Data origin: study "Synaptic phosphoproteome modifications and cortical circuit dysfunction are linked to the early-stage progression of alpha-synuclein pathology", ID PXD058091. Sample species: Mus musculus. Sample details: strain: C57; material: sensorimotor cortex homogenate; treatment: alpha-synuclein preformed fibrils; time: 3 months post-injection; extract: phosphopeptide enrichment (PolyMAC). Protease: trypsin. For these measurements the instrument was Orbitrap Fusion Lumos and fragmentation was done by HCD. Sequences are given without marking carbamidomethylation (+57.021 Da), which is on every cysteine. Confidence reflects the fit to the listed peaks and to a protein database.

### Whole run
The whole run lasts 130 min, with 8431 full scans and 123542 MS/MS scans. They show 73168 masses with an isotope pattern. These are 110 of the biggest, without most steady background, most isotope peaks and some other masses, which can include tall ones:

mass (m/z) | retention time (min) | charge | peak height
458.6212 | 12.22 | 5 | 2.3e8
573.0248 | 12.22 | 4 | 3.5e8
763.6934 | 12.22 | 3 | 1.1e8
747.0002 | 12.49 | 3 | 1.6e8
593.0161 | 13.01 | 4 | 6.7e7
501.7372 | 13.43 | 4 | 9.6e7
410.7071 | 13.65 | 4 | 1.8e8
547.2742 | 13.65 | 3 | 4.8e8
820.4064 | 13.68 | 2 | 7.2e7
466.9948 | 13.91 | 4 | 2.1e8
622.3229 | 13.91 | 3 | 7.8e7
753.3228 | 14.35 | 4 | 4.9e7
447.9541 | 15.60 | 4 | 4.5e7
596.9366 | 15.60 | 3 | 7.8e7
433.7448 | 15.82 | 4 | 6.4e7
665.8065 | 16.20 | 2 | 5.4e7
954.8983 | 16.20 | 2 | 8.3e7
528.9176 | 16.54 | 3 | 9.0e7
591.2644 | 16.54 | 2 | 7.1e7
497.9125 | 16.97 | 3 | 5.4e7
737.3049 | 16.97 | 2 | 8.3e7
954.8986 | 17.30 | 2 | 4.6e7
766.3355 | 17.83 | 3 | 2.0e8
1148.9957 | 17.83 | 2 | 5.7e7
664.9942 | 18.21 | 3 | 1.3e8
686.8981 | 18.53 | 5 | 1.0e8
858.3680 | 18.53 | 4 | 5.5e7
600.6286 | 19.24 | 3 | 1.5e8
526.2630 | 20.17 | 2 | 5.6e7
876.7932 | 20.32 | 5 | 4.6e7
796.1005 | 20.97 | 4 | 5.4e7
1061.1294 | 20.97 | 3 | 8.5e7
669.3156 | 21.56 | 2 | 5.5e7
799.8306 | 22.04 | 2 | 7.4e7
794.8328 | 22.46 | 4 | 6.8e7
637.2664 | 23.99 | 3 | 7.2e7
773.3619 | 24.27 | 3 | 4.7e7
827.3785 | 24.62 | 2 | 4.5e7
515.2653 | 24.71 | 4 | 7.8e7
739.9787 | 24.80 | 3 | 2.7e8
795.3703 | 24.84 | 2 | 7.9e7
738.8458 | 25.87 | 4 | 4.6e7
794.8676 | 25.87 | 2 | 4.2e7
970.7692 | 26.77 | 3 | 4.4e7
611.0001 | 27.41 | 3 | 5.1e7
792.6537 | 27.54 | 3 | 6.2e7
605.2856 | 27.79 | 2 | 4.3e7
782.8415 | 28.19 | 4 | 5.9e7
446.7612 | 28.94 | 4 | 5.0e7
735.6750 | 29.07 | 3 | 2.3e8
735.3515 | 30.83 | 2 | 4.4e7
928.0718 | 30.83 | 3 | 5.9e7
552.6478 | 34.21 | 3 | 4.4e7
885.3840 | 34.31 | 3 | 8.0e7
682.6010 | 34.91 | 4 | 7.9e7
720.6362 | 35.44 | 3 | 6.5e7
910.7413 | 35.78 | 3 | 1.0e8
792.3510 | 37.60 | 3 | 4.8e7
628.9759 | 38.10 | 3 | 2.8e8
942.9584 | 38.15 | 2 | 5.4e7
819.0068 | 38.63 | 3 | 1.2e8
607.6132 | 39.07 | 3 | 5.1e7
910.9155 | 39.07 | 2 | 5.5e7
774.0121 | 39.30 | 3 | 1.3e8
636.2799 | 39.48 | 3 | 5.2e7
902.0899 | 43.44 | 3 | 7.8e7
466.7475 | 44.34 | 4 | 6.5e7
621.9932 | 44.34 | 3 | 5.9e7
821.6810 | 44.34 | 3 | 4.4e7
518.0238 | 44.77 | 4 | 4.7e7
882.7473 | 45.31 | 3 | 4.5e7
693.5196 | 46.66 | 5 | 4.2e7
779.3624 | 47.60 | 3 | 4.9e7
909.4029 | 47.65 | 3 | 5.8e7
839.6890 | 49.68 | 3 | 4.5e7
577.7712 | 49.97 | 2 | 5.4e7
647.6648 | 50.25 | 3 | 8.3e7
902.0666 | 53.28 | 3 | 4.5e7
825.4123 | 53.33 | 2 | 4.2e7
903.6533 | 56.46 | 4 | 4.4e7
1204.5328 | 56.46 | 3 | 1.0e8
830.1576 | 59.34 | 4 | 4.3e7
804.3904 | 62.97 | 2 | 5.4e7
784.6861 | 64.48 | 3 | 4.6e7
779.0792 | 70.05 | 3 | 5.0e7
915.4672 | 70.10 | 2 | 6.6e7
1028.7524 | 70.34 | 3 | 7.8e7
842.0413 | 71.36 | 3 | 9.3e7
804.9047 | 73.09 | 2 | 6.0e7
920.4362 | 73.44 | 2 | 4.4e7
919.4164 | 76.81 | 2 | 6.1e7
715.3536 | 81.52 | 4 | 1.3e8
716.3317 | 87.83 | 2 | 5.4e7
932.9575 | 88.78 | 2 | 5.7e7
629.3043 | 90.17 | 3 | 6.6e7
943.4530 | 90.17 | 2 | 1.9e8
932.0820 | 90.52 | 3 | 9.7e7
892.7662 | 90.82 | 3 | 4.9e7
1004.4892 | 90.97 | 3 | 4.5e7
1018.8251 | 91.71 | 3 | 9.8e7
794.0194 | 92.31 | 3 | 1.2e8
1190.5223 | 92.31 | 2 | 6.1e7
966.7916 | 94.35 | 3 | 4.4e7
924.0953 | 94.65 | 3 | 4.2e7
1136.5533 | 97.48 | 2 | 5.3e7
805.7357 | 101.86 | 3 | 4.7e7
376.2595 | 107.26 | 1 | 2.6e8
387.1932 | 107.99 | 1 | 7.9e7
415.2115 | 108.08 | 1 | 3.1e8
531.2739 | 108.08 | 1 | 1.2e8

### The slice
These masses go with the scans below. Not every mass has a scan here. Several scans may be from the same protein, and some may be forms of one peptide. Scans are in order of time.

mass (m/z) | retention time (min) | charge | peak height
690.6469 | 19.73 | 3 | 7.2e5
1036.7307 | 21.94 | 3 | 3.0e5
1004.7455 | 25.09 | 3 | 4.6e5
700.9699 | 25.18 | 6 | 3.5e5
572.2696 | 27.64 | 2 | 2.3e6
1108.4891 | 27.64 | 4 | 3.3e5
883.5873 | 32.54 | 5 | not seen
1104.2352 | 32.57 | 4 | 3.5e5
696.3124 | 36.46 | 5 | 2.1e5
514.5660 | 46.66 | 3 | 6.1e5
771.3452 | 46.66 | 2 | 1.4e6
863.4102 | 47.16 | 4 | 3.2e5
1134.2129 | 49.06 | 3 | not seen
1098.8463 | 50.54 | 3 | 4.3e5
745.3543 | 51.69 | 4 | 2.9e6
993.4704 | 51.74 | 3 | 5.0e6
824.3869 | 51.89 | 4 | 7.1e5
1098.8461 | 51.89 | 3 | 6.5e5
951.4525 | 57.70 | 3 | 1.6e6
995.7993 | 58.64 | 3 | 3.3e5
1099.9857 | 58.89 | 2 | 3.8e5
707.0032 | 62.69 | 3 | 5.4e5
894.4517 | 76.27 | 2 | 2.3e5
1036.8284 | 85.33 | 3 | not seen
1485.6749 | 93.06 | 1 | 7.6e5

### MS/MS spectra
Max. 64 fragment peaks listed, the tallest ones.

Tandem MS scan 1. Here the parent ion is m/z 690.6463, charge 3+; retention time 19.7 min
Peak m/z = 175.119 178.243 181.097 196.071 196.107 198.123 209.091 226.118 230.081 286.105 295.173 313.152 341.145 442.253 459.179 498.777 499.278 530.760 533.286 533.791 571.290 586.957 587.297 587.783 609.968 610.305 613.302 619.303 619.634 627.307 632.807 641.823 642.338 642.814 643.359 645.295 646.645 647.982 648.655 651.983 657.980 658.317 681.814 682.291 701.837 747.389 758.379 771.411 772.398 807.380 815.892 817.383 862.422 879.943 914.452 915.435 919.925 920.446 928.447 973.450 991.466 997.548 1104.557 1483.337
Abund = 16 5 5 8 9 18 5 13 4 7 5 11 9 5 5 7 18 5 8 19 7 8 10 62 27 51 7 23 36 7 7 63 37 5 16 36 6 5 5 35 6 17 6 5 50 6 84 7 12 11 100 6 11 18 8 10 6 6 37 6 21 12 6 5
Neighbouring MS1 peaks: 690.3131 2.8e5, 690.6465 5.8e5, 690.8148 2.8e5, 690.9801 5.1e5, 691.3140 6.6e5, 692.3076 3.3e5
Putative peptide: GSS[Phospho]KDLLDNQSQEEQRR (likely, 80%); alternatively GS[Phospho]SKDLLDNQSQEEQRR (unlikely, 20%)
Assignments for the leading candidate: y1 = 175.119 | y8^2 = 530.760 | y9^2 = 587.783 | y10^2 = 645.295 | y11^2 = 701.837 | y12^2 = 758.379 | y13^2 = 815.892 | y14^2 = 879.943 | y3-NH3 = 442.253 | y4-NH3 = 571.290 | y7-H2O = 914.452 | y7-NH3 = 915.435 | y13-NH3^2 = 807.380

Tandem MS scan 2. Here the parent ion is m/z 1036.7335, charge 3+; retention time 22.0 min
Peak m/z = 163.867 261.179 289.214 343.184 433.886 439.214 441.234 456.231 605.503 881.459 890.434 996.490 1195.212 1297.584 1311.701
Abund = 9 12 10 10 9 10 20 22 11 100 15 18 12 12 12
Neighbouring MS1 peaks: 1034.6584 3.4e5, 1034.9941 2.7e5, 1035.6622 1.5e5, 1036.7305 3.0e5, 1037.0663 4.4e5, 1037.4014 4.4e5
Putative peptide: EM[Oxidation]QDKAES[Phospho]ES[Phospho]DGQAEETADPQSLHSGR (unlikely, 35%); alternatively EM[Oxidation]QDKAESES[Phospho]DGQAEET[Phospho]ADPQSLHSGR (unlikely, 15%); alternatively EM[Oxidation]QDKAES[Phospho]ESDGQAEET[Phospho]ADPQSLHSGR (unlikely, 15%)
Assignments for the leading candidate: y4 = 456.231 | y8 = 881.459 | y8^2 = 441.234 | y9 = 996.490

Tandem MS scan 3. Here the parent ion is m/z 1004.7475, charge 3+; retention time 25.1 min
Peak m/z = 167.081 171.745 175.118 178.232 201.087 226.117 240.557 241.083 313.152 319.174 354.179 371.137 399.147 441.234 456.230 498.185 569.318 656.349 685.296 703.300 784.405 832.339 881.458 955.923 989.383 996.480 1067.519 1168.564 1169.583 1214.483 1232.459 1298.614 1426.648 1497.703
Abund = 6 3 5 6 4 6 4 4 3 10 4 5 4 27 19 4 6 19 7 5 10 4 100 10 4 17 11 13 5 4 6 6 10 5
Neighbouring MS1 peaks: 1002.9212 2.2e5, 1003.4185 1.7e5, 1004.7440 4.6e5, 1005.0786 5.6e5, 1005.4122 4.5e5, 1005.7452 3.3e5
Putative peptide: EMQDKAES[Phospho]ESDGQAEETADPQSLHSGR (possible, 55%); alternatively EMQDKAESES[Phospho]DGQAEETADPQSLHSGR (possible, 45%)
Assignments for the leading candidate: y1 = 175.118 | y3 = 319.174 | y4 = 456.230 | y5 = 569.318 | y6 = 656.349 | y7 = 784.405 | y8 = 881.458 | y8^2 = 441.234 | y9 = 996.480 | y10 = 1067.519 | y11 = 1168.564 | y13 = 1426.648 | y14 = 1497.703 | b6 = 703.300 | b7 = 832.339 | b3-H2O = 371.137 | b6-H2O = 685.296 | b11-H3PO4 = 1232.459 | internal AE = 201.087 | internal PQ = 226.117 | internal PQS = 313.152

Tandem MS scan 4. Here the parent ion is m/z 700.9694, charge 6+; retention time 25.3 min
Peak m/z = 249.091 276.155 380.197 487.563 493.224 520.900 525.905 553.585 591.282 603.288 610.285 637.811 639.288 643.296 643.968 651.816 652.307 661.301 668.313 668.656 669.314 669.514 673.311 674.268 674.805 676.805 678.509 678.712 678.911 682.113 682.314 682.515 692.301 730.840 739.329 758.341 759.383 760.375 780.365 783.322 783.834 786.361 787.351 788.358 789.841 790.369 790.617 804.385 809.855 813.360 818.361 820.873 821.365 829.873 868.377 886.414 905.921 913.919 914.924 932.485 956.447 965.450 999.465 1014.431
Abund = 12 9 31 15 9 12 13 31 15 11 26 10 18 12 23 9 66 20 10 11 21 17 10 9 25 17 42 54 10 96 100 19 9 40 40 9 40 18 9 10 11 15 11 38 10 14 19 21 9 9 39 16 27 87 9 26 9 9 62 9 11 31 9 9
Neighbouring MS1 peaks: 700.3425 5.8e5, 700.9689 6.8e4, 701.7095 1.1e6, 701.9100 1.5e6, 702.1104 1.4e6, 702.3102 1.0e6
Putative peptide: no confident match

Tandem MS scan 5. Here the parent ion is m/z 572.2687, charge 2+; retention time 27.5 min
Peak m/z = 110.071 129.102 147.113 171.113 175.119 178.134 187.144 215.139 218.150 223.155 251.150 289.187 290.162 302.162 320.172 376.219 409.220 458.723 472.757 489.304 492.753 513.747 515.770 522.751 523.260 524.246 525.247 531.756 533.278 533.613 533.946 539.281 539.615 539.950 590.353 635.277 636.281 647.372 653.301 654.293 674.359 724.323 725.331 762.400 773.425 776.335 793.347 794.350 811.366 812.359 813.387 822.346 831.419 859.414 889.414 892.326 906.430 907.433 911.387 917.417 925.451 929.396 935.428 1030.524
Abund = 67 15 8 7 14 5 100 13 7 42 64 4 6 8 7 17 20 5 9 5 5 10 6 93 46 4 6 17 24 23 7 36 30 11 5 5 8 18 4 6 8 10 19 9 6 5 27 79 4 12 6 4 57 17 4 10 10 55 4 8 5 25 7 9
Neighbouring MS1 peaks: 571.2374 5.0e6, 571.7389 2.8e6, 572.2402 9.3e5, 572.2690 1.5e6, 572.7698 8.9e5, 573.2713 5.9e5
Putative peptide: TIS[Phospho]DGTISAAK (confident, 99%)
Assignments: y1 = 147.113 | y2 = 218.150 | y3 = 289.187 | y4 = 376.219 | y5 = 489.304 | y6 = 590.353 | y7 = 647.372 | y8 = 762.400 | y9 = 929.396 | b2 = 215.139 | y1-H2O = 129.102 | y9-H3PO4 = 831.419 | y9-H2O = 911.387 | y10-H3PO4^2 = 472.757 | a2 = 187.144

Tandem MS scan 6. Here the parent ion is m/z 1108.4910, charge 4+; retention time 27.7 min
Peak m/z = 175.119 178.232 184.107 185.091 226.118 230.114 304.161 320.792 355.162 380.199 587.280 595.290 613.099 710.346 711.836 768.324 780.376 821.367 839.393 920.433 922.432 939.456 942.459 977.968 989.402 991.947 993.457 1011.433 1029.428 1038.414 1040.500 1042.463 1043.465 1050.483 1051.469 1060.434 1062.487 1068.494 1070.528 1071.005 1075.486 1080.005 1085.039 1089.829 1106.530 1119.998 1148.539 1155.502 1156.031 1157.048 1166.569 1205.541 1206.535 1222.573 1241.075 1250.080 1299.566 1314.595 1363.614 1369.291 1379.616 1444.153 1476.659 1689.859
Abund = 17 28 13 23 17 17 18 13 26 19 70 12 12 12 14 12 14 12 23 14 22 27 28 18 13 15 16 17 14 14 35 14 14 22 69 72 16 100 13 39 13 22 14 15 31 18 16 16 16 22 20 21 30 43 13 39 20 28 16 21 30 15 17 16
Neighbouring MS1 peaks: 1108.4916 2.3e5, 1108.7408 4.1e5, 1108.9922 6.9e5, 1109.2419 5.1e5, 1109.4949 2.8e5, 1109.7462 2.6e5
Putative peptide: QTPERPTEEPGPQEEEGETAGEAPQVHHAATERTS[Phospho]PGEER (likely, 75%); alternatively QTPERPTEEPGPQEEEGETAGEAPQVHHAATERT[Phospho]SPGEER (unlikely, 10%); alternatively QTPERPTEEPGPQEEEGETAGEAPQVHHAAT[Phospho]ERTSPGEER (unlikely, 5%)
Assignments for the leading candidate: y1 = 175.119 | y2 = 304.161 | y5 = 587.280 | y8 = 1011.433 | y20^2 = 1119.998 | y21^2 = 1155.502 | y25^2 = 1363.614 | b2 = 230.114 | b8 = 939.456 | b9 = 1068.494 | b11 = 1222.573 | b36^3 = 1314.595 | y13-H3PO4^2 = 711.836 | y14-H3PO4^2 = 780.376 | y17-H3PO4^2 = 942.459 | y18-H3PO4^2 = 977.968 | y20-H3PO4^2 = 1071.005 | y21-H3PO4^2 = 1106.530 | y22-H3PO4^2 = 1157.048 | y24-H3PO4^2 = 1250.080 | b5-NH3 = 595.290 | b8-NH3 = 922.432 | b9-H2O = 1050.483 | b9-NH3 = 1051.469 | b10-NH3 = 1148.539 | b11-NH3 = 1205.541 | a9 = 1040.500 | internal PQ = 226.118 | internal PQE = 355.162 | internal PERPTE = 710.346 | b11-NH3 isotope = 1206.535

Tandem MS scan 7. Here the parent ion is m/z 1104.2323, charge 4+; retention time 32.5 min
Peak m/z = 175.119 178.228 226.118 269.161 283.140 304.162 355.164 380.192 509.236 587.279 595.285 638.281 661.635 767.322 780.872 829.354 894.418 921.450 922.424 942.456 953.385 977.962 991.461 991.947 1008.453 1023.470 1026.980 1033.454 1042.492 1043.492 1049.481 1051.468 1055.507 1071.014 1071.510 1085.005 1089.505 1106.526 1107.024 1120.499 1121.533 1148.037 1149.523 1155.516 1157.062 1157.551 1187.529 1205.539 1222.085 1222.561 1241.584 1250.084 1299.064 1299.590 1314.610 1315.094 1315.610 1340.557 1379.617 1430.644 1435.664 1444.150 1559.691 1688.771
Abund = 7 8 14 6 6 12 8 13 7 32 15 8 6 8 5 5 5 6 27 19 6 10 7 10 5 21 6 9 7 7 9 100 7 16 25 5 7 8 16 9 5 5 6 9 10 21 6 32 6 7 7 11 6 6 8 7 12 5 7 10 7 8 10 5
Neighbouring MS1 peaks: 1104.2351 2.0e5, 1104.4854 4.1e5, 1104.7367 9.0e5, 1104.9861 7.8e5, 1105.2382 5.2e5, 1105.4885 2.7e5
Putative peptide: [Gln->pyro-Glu]-QTPERPTEEPGPQEEEGETAGEAPQVHHAATERTS[Phospho]PGEER (likely, 75%); alternatively [Gln->pyro-Glu]-QTPERPTEEPGPQEEEGETAGEAPQVHHAATERT[Phospho]SPGEER (unlikely, 10%)
Assignments for the leading candidate: y1 = 175.119 | y2 = 304.162 | y5 = 587.279 | y14^2 = 829.354 | y17^2 = 991.461 | y18^2 = 1026.980 | y21^2 = 1155.516 | y24^2 = 1299.064 | b5 = 595.285 | b8 = 922.424 | b9 = 1051.468 | b11 = 1205.539 | b13 = 1430.644 | b14 = 1559.691 | b15 = 1688.771 | y9-H3PO4 = 1042.492 | y17-H3PO4^2 = 942.456 | y18-H3PO4^2 = 977.962 | y20-H3PO4^2 = 1071.014 | y21-H3PO4^2 = 1106.526 | y22-H3PO4^2 = 1157.062 | y24-H3PO4^2 = 1250.084 | y25-H3PO4^2 = 1314.610 | b9-H2O = 1033.454 | b11-H2O = 1187.529 | a9 = 1023.470 | internal PQ = 226.118 | internal GPQ = 283.140 | internal PQE = 355.164 | internal PGPQ = 380.192 | internal PGPQE = 509.236 | internal PGPQEE = 638.281 | y9-H3PO4 isotope = 1043.492 | y20-H3PO4^2 isotope = 1071.510 | y21-H3PO4^2 isotope = 1107.024

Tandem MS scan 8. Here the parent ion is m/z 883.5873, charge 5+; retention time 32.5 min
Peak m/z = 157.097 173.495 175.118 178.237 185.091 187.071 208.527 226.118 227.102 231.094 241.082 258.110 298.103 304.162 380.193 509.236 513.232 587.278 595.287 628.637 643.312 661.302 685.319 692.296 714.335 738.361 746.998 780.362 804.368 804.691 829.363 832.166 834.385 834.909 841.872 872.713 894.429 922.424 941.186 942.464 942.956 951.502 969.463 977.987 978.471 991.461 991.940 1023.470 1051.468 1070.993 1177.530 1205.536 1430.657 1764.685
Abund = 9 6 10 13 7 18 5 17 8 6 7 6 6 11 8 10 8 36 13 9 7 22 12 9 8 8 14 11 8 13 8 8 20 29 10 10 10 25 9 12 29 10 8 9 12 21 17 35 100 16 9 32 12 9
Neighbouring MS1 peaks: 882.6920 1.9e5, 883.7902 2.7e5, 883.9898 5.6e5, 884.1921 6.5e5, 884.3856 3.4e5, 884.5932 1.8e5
Putative peptide: [Gln->pyro-Glu]-QTPERPTEEPGPQEEEGETAGEAPQVHHAATERTS[Phospho]PGEER (likely, 75%); alternatively [Gln->pyro-Glu]-QTPERPTEEPGPQEEEGETAGEAPQVHHAATERT[Phospho]SPGEER (unlikely, 10%); alternatively [Gln->pyro-Glu]-QTPERPTEEPGPQEEEGETAGEAPQVHHAAT[Phospho]ERTSPGEER (unlikely, 5%)
Assignments for the leading candidate: y1 = 175.118 | y2 = 304.162 | y5 = 587.278 | y12^2 = 692.296 | y14^2 = 829.363 | y17^2 = 991.461 | y17^3 = 661.302 | y20^3 = 746.998 | y22^3 = 804.368 | b5 = 595.287 | b8 = 922.424 | b9 = 1051.468 | b11 = 1205.536 | b13 = 1430.657 | b14^2 = 780.362 | y12-H3PO4^2 = 643.312 | y17-H3PO4^2 = 942.464 | y18-H3PO4^2 = 977.987 | y20-H3PO4^2 = 1070.993 | a2 = 185.091 | a8 = 894.429 | a9 = 1023.470 | internal EG = 187.071 | internal PQ = 226.118 | internal PE = 227.102 | internal QE = 258.110 | internal PGPQ = 380.193 | internal PGPQE = 509.236

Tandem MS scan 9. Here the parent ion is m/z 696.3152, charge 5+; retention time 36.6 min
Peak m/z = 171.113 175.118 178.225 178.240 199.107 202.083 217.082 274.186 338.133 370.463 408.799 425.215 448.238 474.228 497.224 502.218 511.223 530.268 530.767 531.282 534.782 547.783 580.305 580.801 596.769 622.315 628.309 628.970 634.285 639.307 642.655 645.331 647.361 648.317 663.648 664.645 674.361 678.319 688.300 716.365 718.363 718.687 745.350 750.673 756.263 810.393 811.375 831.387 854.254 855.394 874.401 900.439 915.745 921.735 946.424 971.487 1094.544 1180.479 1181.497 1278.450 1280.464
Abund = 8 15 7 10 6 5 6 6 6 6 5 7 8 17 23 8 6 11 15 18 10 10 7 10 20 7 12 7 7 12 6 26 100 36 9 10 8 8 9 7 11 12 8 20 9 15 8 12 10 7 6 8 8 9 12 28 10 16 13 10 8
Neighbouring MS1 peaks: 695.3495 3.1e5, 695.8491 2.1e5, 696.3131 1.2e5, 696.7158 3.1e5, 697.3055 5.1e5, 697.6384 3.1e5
Putative peptide: RHSSDINHLVTQGRES[Phospho]PEGSYTDDANQEVR (possible, 55%); alternatively RHSSDINHLVT[Phospho]QGRESPEGSYTDDANQEVR (unlikely, 10%); alternatively RHSSDINHLVTQGRESPEGSY[Phospho]TDDANQEVR (unlikely, 10%); alternatively RHSSDINHLVTQGRESPEGSYT[Phospho]DDANQEVR (unlikely, 10%)
Assignments for the leading candidate: y1 = 175.118 | y2 = 274.186 | y4 = 531.282 | y5 = 645.331 | y6 = 716.365 | y7 = 831.387 | y8 = 946.424 | b7 = 810.393 | b8^2 = 474.228 | b9^2 = 530.767 | b10^2 = 580.305 | y5-NH3 = 628.309 | y10-H2O^2 = 596.769 | b6-H2O = 678.319 | b11-NH3^2 = 622.315 | b16-H3PO4^2 = 900.439 | b10^2 isotope = 580.801

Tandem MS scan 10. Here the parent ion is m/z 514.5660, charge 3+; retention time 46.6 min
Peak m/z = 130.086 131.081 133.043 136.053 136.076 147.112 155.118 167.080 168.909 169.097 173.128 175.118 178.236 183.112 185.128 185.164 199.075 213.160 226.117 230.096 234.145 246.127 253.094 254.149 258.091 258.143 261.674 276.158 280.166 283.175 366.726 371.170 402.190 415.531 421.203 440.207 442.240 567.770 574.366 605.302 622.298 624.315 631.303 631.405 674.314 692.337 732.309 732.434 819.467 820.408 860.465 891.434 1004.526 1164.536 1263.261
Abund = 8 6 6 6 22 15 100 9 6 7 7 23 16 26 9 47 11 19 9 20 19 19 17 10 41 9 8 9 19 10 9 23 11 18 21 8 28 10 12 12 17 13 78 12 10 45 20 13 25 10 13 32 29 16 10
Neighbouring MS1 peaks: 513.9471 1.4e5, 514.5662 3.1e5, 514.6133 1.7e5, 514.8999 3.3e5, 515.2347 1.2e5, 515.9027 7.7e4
Putative peptide: S[Phospho]LPCLAQSYAHSK (confident, 99%)
Assignments: y1 = 147.112 | y2 = 234.145 | y4 = 442.240 | y5 = 605.302 | y6 = 692.337 | y7 = 820.408 | y8 = 891.434 | y9 = 1004.526 | y10 = 1164.536 | y11^2 = 631.303 | y11^3 = 421.203 | y1-NH3 = 130.086 | y6-H2O = 674.314 | y7-NH3^2 = 402.190 | y11-H2O^2 = 622.298 | b2-H3PO4 = 183.112 | b3-H3PO4 = 280.166 | b6-H3PO4 = 624.315 | a2 = 253.094 | internal LA = 185.128 | internal PC-CO = 230.096 | internal PC = 258.091 | immonium C(cam) = 133.043 | immonium Y = 136.076

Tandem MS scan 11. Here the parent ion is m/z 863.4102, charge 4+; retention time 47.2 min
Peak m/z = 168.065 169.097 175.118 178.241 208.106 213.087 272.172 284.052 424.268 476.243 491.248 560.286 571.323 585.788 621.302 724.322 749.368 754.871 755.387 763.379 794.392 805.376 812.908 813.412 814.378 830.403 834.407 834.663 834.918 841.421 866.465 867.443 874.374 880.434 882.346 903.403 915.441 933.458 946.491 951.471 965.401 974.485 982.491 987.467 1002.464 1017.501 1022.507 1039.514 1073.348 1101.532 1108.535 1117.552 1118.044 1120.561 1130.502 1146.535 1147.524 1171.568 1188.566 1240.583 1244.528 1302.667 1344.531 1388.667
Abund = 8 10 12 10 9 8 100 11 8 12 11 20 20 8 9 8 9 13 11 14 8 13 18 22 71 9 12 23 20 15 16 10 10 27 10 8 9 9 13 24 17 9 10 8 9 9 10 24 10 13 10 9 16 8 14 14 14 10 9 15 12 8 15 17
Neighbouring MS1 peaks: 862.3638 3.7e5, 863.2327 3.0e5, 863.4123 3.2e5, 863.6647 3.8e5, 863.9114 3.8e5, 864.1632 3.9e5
Putative peptide: RLTEAPSCSVSISHVGPIADSS[Phospho]PAASSSKSQEK (likely, 80%); alternatively RLTEAPSCSVSISHVGPIADS[Phospho]SPAASSSKSQEK (unlikely, 20%)
Assignments for the leading candidate: y4 = 491.248 | y8 = 880.434 | y9 = 951.471 | y9^2 = 476.243 | y10 = 1022.507 | y11^2 = 560.286 | b5 = 571.323 | b8 = 915.441 | b9 = 1002.464 | b10 = 1101.532 | b11 = 1188.566 | b13 = 1388.667 | b14^2 = 763.379 | b15^2 = 812.908 | b16^2 = 841.421 | b18^2 = 946.491 | b20^2 = 1039.514 | b29^3 = 987.467 | y9-H2O = 933.458 | b11-H2O^2 = 585.788 | b14-NH3^2 = 754.871 | b22-H3PO4^2 = 1117.552 | b15^2 isotope = 813.412 | b22-H3PO4^2 isotope = 1118.044

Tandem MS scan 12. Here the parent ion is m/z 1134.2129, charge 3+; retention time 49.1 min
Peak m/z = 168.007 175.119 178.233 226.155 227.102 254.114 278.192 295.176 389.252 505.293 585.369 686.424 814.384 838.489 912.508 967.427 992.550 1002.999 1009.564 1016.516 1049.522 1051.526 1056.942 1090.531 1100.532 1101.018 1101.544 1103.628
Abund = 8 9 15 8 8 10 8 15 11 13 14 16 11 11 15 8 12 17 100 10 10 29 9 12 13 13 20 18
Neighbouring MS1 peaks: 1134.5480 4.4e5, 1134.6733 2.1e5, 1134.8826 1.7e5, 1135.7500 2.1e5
Putative peptide: VPS[Phospho]PKQDAIGKPPPSSTSAGNQS[Phospho]PPETPVLTR (possible, 60%); alternatively VPS[Phospho]PKQDAIGKPPPSSTS[Phospho]AGNQSPPETPVLTR (unlikely, 10%); alternatively VPS[Phospho]PKQDAIGKPPPSS[Phospho]TSAGNQSPPETPVLTR (unlikely, 10%); alternatively VPS[Phospho]PKQDAIGKPPPS[Phospho]STSAGNQSPPETPVLTR (unlikely, 10%)
Assignments for the leading candidate: y1 = 175.119 | y3 = 389.252 | y5 = 585.369 | y6 = 686.424 | y8 = 912.508 | y9 = 1009.564 | y9^2 = 505.293 | y21^2 = 1100.532 | y9-NH3 = 992.550 | y20-H3PO4^2 = 1002.999 | y21-H3PO4^2 = 1051.526 | b11-H3PO4 = 1103.628 | precursor-H3PO4^3 = 1101.544 | internal PK = 226.155 | internal PE = 227.102

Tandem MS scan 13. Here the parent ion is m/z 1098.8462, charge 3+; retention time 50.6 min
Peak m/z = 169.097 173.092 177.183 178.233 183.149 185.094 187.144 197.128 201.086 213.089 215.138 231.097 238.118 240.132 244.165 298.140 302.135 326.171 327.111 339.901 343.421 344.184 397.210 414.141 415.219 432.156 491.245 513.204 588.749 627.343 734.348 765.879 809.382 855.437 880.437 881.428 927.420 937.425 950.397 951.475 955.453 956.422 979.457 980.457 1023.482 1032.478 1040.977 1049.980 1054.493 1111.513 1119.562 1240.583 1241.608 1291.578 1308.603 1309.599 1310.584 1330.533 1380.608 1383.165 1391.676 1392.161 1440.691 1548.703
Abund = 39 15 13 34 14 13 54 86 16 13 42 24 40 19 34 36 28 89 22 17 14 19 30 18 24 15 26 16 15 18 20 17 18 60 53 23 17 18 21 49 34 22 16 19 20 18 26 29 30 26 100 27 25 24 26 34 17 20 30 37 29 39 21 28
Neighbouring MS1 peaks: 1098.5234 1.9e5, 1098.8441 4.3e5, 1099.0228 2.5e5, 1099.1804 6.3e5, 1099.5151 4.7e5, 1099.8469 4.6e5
Putative peptide: LTEAPSCSVSISHVGPIADSS[Phospho]PAASSSKSQEK (possible, 60%); alternatively LTEAPSCSVSISHVGPIADS[Phospho]SPAASSSKSQEK (unlikely, 15%); alternatively LTEAPSCSVSIS[Phospho]HVGPIADSSPAASSSKSQEK (unlikely, 5%)
Assignments for the leading candidate: y4 = 491.245 | y7^2 = 397.210 | y8 = 880.437 | y9 = 951.475 | y11 = 1119.562 | b2 = 215.138 | b3 = 344.184 | b4 = 415.219 | b10 = 1032.478 | y28-H3PO4^2 = 1391.676 | b2-H2O = 197.128 | b3-H2O = 326.171 | b9-H2O = 927.420 | a2 = 187.144 | internal PAA = 240.132 | internal EAP = 298.140 | internal TEA = 302.135 | internal PSCS = 432.156

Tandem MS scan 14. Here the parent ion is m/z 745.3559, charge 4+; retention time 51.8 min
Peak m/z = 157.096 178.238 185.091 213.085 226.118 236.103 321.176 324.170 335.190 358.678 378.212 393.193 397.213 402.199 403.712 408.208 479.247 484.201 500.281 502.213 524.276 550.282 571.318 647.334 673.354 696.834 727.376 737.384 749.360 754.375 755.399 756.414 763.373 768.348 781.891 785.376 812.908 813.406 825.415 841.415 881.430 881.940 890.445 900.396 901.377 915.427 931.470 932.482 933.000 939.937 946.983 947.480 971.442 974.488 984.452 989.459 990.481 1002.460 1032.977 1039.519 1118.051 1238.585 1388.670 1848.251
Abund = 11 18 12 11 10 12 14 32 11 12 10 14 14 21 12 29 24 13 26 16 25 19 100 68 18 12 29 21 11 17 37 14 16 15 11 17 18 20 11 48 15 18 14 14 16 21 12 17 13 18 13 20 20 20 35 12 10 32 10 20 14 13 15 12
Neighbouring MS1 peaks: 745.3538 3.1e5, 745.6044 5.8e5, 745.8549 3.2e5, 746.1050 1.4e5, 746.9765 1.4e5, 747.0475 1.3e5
Putative peptide: RLTEAPSCSVSISHVGPIADSS[Phospho]PAASSSK (probable, 90%); alternatively RLTEAPSCSVSISHVGPIADS[Phospho]SPAASSSK (unlikely, 5%)
Assignments for the leading candidate: y3 = 321.176 | y4 = 408.208 | y5 = 479.247 | y6 = 550.282 | y7 = 647.334 | y7^2 = 324.170 | y9 = 901.377 | b4 = 500.281 | b5 = 571.318 | b7 = 755.399 | b8 = 915.427 | b9 = 1002.460 | b13 = 1388.670 | b14^2 = 763.373 | b15^2 = 812.908 | b16^2 = 841.415 | b20^2 = 1039.519 | y8-H3PO4^2 = 358.678 | y9-H3PO4^2 = 402.199 | y11-H3PO4 = 989.459 | y19-H3PO4^2 = 890.445 | b7-H2O = 737.384 | b9-H2O = 984.452 | b14-H2O^2 = 754.375 | b17-NH3^2 = 881.430 | internal VG = 157.096 | internal PS = 185.091 | b15^2 isotope = 813.406 | b17-NH3^2 isotope = 881.940

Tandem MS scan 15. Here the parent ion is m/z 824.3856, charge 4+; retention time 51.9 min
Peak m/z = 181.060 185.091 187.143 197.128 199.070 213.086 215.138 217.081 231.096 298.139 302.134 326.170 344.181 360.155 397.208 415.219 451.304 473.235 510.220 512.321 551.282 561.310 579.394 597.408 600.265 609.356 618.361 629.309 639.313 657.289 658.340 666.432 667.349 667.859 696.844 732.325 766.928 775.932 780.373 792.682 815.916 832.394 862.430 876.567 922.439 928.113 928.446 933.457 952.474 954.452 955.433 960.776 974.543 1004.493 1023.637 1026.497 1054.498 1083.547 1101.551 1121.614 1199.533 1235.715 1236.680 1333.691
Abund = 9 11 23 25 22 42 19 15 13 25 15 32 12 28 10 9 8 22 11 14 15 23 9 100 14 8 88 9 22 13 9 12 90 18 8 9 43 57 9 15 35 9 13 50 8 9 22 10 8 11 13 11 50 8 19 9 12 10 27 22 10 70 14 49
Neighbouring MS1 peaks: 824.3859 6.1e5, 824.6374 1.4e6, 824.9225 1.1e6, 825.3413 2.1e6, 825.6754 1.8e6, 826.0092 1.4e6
Putative peptide: LTEAPSCSVSISHVGPIADSSPAASSSKS[Phospho]QEK (likely, 70%); alternatively LTEAPSCSVSISHVGPIADSSPAASS[Phospho]SKSQEK (unlikely, 10%); alternatively LTEAPSCSVSISHVGPIADSSPAASSS[Phospho]KSQEK (unlikely, 5%)
Assignments for the leading candidate: y11 = 1199.533 | y11^2 = 600.265 | y28^3 = 960.776 | b2 = 215.138 | b3 = 344.181 | b4 = 415.219 | y4-H3PO4 = 473.235 | y8-H3PO4 = 862.430 | y9-H3PO4 = 933.457 | y10-H3PO4 = 1004.493 | y11-H3PO4 = 1101.551 | y11-H3PO4^2 = 551.282 | y19-H2O^2 = 954.452 | y21-H3PO4^2 = 1026.497 | b2-H2O = 197.128 | b3-H2O = 326.170 | b4-H2O = 397.208 | b19-H2O^2 = 952.474 | a2 = 187.143 | internal EAP = 298.139 | internal TEA = 302.134

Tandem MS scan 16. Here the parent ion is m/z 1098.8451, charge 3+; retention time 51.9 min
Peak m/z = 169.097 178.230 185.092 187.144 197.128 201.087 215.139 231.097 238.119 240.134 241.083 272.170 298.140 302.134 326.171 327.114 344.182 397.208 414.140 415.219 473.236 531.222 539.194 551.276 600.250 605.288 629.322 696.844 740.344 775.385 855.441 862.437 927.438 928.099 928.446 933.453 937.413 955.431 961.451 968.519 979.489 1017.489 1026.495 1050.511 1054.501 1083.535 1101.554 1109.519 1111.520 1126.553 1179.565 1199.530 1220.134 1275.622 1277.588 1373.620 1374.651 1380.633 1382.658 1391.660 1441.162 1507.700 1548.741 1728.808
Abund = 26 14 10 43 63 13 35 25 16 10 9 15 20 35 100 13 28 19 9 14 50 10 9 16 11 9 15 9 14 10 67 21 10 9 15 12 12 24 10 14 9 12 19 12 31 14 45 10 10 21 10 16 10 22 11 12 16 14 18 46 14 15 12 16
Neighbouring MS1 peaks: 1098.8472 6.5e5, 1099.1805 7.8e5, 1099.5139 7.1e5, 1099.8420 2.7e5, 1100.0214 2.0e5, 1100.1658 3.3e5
Putative peptide: LTEAPSCSVSISHVGPIADSSPAASSSKS[Phospho]QEK (probable, 85%)
Assignments: y11 = 1199.530 | b2 = 215.139 | b3 = 344.182 | b4 = 415.219 | y4-H3PO4 = 473.236 | y11-H3PO4 = 1101.554 | y11-H3PO4^2 = 551.276 | y13-H3PO4 = 1275.622 | y21-H3PO4^2 = 1026.495 | y23-H3PO4^2 = 1126.553 | y28-H3PO4^2 = 1391.660 | b2-H2O = 197.128 | b3-H2O = 326.171 | b4-H2O = 397.208 | a2 = 187.144 | internal AP = 169.097 | internal PS = 185.092 | internal EA = 201.087 | internal TE = 231.097 | internal PAA = 240.134 | internal EAP = 298.140 | internal TEA = 302.134 | internal PSCSV = 531.222

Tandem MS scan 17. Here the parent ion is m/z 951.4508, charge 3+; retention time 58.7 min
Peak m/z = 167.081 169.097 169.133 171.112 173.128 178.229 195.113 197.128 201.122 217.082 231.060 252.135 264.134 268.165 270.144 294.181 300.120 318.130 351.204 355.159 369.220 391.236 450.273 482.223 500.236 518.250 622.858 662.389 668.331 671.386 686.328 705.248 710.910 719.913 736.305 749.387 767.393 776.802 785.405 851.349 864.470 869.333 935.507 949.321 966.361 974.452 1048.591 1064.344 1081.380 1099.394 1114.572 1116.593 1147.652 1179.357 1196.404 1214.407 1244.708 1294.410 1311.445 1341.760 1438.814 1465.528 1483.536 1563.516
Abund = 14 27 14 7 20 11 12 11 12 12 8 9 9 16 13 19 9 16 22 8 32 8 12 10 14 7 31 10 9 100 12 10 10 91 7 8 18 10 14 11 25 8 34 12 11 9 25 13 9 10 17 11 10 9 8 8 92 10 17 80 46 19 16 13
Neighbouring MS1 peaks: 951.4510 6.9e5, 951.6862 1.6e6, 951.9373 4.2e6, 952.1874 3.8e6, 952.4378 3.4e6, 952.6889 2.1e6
Putative peptide: no reliable match

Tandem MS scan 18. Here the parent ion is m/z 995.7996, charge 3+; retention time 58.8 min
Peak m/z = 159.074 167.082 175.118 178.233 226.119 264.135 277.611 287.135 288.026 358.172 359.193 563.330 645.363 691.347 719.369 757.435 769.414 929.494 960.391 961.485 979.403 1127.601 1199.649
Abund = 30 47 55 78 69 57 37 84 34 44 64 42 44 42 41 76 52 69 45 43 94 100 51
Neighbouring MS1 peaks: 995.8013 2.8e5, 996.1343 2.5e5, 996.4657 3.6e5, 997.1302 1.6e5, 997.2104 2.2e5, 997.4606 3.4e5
Putative peptide: TGQAGSLSGS[Phospho]PKPFS[Phospho]PQAPTPIMTKPDK (unlikely, 25%); alternatively TGQAGSLS[Phospho]GS[Phospho]PKPFSPQAPTPIMTKPDK (unlikely, 20%); alternatively TGQAGSLS[Phospho]GSPKPFS[Phospho]PQAPTPIMTKPDK (unlikely, 15%); alternatively TGQAGS[Phospho]LSGS[Phospho]PKPFSPQAPTPIMTKPDK (unlikely, 15%)
Assignments for the leading candidate: y3 = 359.193 | y6 = 719.369 | y8 = 929.494 | y10 = 1127.601 | b2 = 159.074 | b3 = 287.135 | b4 = 358.172

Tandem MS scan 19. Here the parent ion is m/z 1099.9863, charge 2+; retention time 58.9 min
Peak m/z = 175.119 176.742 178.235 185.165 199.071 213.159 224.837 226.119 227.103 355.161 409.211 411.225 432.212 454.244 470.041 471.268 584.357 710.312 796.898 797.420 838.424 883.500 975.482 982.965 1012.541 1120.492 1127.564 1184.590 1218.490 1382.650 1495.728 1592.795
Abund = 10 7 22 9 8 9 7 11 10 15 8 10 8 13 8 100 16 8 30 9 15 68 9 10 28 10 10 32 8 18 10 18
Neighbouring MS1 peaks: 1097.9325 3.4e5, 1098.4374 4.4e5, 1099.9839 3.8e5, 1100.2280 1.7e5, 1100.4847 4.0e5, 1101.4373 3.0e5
Putative peptide: VLDT[Phospho]PLS[Phospho]EGDEPTTLPAQR (confident, 99%)
Assignments: y1 = 175.119 | y4 = 471.268 | y5 = 584.357 | y8 = 883.500 | y9 = 1012.541 | y10 = 1127.564 | y11 = 1184.590 | b2 = 213.159 | y4-NH3 = 454.244 | y13-H3PO4 = 1382.650 | y14-H3PO4 = 1495.728 | y15-H3PO4 = 1592.795 | y15-H3PO4^2 = 796.898 | b4-H3PO4 = 411.225 | b11-H3PO4 = 1218.490 | a2 = 185.165 | internal EP = 227.103

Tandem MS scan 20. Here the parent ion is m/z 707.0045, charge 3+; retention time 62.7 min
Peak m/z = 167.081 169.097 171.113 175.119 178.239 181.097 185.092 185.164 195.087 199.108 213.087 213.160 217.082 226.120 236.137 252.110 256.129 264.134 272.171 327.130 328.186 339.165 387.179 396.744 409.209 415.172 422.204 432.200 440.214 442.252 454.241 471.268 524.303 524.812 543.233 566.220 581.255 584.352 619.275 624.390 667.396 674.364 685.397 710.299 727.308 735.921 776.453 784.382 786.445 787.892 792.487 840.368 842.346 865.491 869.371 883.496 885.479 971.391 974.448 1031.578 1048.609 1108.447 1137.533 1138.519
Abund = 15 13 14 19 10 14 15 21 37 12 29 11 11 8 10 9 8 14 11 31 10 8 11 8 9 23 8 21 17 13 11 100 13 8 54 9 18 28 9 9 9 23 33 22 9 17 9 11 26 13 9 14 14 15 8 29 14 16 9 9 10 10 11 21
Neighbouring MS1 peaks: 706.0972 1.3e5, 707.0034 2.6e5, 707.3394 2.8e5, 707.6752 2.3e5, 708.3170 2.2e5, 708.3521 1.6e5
Compared with scan 19, this peptide measures about 79.97 Da lighter. Recurring here: scan 19's b2, y1, y4, y5 and y8.
Putative peptide: VLDT[Phospho]PLSEGDEPTTLPAQR (possible, 60%); alternatively VLDTPLS[Phospho]EGDEPTTLPAQR (unlikely, 30%)
Assignments for the leading candidate: y1 = 175.119 | y4 = 471.268 | y4^2 = 236.137 | y5 = 584.352 | y6 = 685.397 | y7 = 786.445 | y8 = 883.496 | y8^2 = 442.252 | b2 = 213.160 | b3 = 328.186 | y4-NH3 = 454.241 | y8-H2O = 865.491 | b11-H3PO4 = 1138.519 | a2 = 185.164

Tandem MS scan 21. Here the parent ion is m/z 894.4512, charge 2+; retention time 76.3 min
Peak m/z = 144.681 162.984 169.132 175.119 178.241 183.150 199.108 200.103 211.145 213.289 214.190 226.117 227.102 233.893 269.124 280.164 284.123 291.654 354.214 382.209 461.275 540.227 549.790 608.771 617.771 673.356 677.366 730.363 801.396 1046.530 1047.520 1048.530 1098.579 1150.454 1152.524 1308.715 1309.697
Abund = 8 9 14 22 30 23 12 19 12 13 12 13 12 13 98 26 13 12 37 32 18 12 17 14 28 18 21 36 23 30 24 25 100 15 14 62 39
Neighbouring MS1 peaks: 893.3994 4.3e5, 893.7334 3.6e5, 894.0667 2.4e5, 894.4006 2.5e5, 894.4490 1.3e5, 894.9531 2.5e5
Putative peptide: AQS[Phospho]LPLPSLAGPDASVGK (probable, 90%)
Assignments: y5 = 461.275 | y7 = 673.356 | y8 = 730.363 | y9 = 801.396 | y12 = 1098.579 | y12^2 = 549.790 | y14 = 1308.715 | b2 = 200.103 | b3-H3PO4 = 269.124 | b4-H3PO4 = 382.209 | internal LP-CO = 183.150 | internal LP = 211.145 | internal AGP = 226.117 | internal PDA = 284.123

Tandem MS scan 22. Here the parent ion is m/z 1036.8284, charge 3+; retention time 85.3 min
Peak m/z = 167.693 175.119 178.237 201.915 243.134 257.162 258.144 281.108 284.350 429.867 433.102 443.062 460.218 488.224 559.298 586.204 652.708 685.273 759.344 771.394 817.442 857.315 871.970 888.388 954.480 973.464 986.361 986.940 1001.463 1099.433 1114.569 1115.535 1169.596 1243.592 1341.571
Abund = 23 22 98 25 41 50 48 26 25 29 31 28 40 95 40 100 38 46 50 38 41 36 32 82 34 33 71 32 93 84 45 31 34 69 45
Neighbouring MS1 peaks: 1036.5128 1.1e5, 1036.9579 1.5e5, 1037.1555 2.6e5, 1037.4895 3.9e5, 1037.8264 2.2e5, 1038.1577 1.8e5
Putative peptide: [Gln->pyro-Glu]-QGS[Phospho]LHVGDEILEINGTNVTNHSVDQLQK (probable, 90%)
Assignments: y7 = 817.442 | y10 = 1169.596 | b5 = 586.204 | b6 = 685.273 | b8 = 857.315 | b9 = 986.361 | b10 = 1099.433 | b12 = 1341.571 | y2-H2O = 257.162 | y2-NH3 = 258.144 | b5-H3PO4 = 488.224 | b8-H3PO4 = 759.344 | b9-H3PO4 = 888.388 | b10-H3PO4 = 1001.463 | b11-H3PO4 = 1114.569 | b12-H3PO4 = 1243.592 | internal EI = 243.134

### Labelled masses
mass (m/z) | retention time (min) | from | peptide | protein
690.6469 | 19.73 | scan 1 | GSS[Phospho]KDLLDNQSQEEQRR (site uncertain) | Eif4g3
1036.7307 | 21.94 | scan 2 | EM[Oxidation]QDKAES[Phospho]ES[Phospho]DGQAEETADPQSLHSGR (only a guess) | Eif4g3, if the peptide is right
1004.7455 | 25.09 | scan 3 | EMQDKAES[Phospho]ESDGQAEETADPQSLHSGR (site uncertain) | Eif4g3
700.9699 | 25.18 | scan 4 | unlabelled | -
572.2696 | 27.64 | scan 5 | TIS[Phospho]DGTISAAK | Fnbp1l
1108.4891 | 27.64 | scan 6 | QTPERPTEEPGPQEEEGETAGEAPQVHHAATERTS[Phospho]PGEER (site uncertain) | Sptb
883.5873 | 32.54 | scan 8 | [Gln->pyro-Glu]-QTPERPTEEPGPQEEEGETAGEAPQVHHAATERTS[Phospho]PGEER (site uncertain) | Sptb
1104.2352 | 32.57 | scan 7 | [Gln->pyro-Glu]-QTPERPTEEPGPQEEEGETAGEAPQVHHAATERTS[Phospho]PGEER (site uncertain) | Sptb
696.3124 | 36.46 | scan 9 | RHSSDINHLVTQGRES[Phospho]PEGSYTDDANQEVR (site uncertain) | Fnbp1l
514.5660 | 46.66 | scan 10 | S[Phospho]LPCLAQSYAHSK | Ano3
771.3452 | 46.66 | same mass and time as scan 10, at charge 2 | S[Phospho]LPCLAQSYAHSK | Ano3
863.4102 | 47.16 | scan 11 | RLTEAPSCSVSISHVGPIADSS[Phospho]PAASSSKSQEK (site uncertain) | Phf24
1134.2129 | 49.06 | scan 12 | VPS[Phospho]PKQDAIGKPPPSSTSAGNQS[Phospho]PPETPVLTR (site uncertain) | Zmynd8
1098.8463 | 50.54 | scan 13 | LTEAPSCSVSISHVGPIADSS[Phospho]PAASSSKSQEK (site uncertain) | Phf24
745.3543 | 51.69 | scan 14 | RLTEAPSCSVSISHVGPIADSS[Phospho]PAASSSK (site uncertain) | Phf24
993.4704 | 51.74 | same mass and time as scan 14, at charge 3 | RLTEAPSCSVSISHVGPIADSS[Phospho]PAASSSK (site uncertain) | Phf24
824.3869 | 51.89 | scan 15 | LTEAPSCSVSISHVGPIADSSPAASSSKS[Phospho]QEK (site uncertain) | Phf24
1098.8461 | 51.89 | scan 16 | LTEAPSCSVSISHVGPIADSSPAASSSKS[Phospho]QEK | Phf24
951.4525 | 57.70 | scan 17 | unlabelled | -
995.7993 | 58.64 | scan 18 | TGQAGSLSGS[Phospho]PKPFS[Phospho]PQAPTPIMTKPDK (only a guess) | Zmynd8, if the peptide is right
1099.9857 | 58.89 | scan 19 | VLDT[Phospho]PLS[Phospho]EGDEPTTLPAQR | Sptb
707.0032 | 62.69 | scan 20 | VLDT[Phospho]PLSEGDEPTTLPAQR (site uncertain) | Sptb
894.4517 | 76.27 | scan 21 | AQS[Phospho]LPLPSLAGPDASVGK | Sptb
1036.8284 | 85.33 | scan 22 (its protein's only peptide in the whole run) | [Gln->pyro-Glu]-QGS[Phospho]LHVGDEILEINGTNVTNHSVDQLQK | Mpp1 (rests on one peptide)
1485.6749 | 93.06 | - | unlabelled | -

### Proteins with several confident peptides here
- Scans 1 and 3: 2 peptides of Eukaryotic translation initiation factor 4 gamma 3 (Eif4g3, Q80XI3). These scans cover residues 463-489 and 1149-1165 of its 1579 residues. Scan 2 may belong here too.
- Scans 5 and 9: 2 peptides of Formin-binding protein 1-like (Fnbp1l, Q8K012). These scans cover residues 293-303 and 486-515 of its 605 residues.
- Scans 6, 7, 8, 19, 20 and 21: 3 peptides of Spectrin beta chain (Sptb, Q3UGX2). These scans cover residues 2080-2119, 2156-2174 and 2298-2315 of its 2329 residues.
- Scans 11, 13, 14, 15 and 16: 3 peptides of PHD finger protein 24 (Phf24, Q80TL4). These scans cover residues 327-359 of its 400 residues.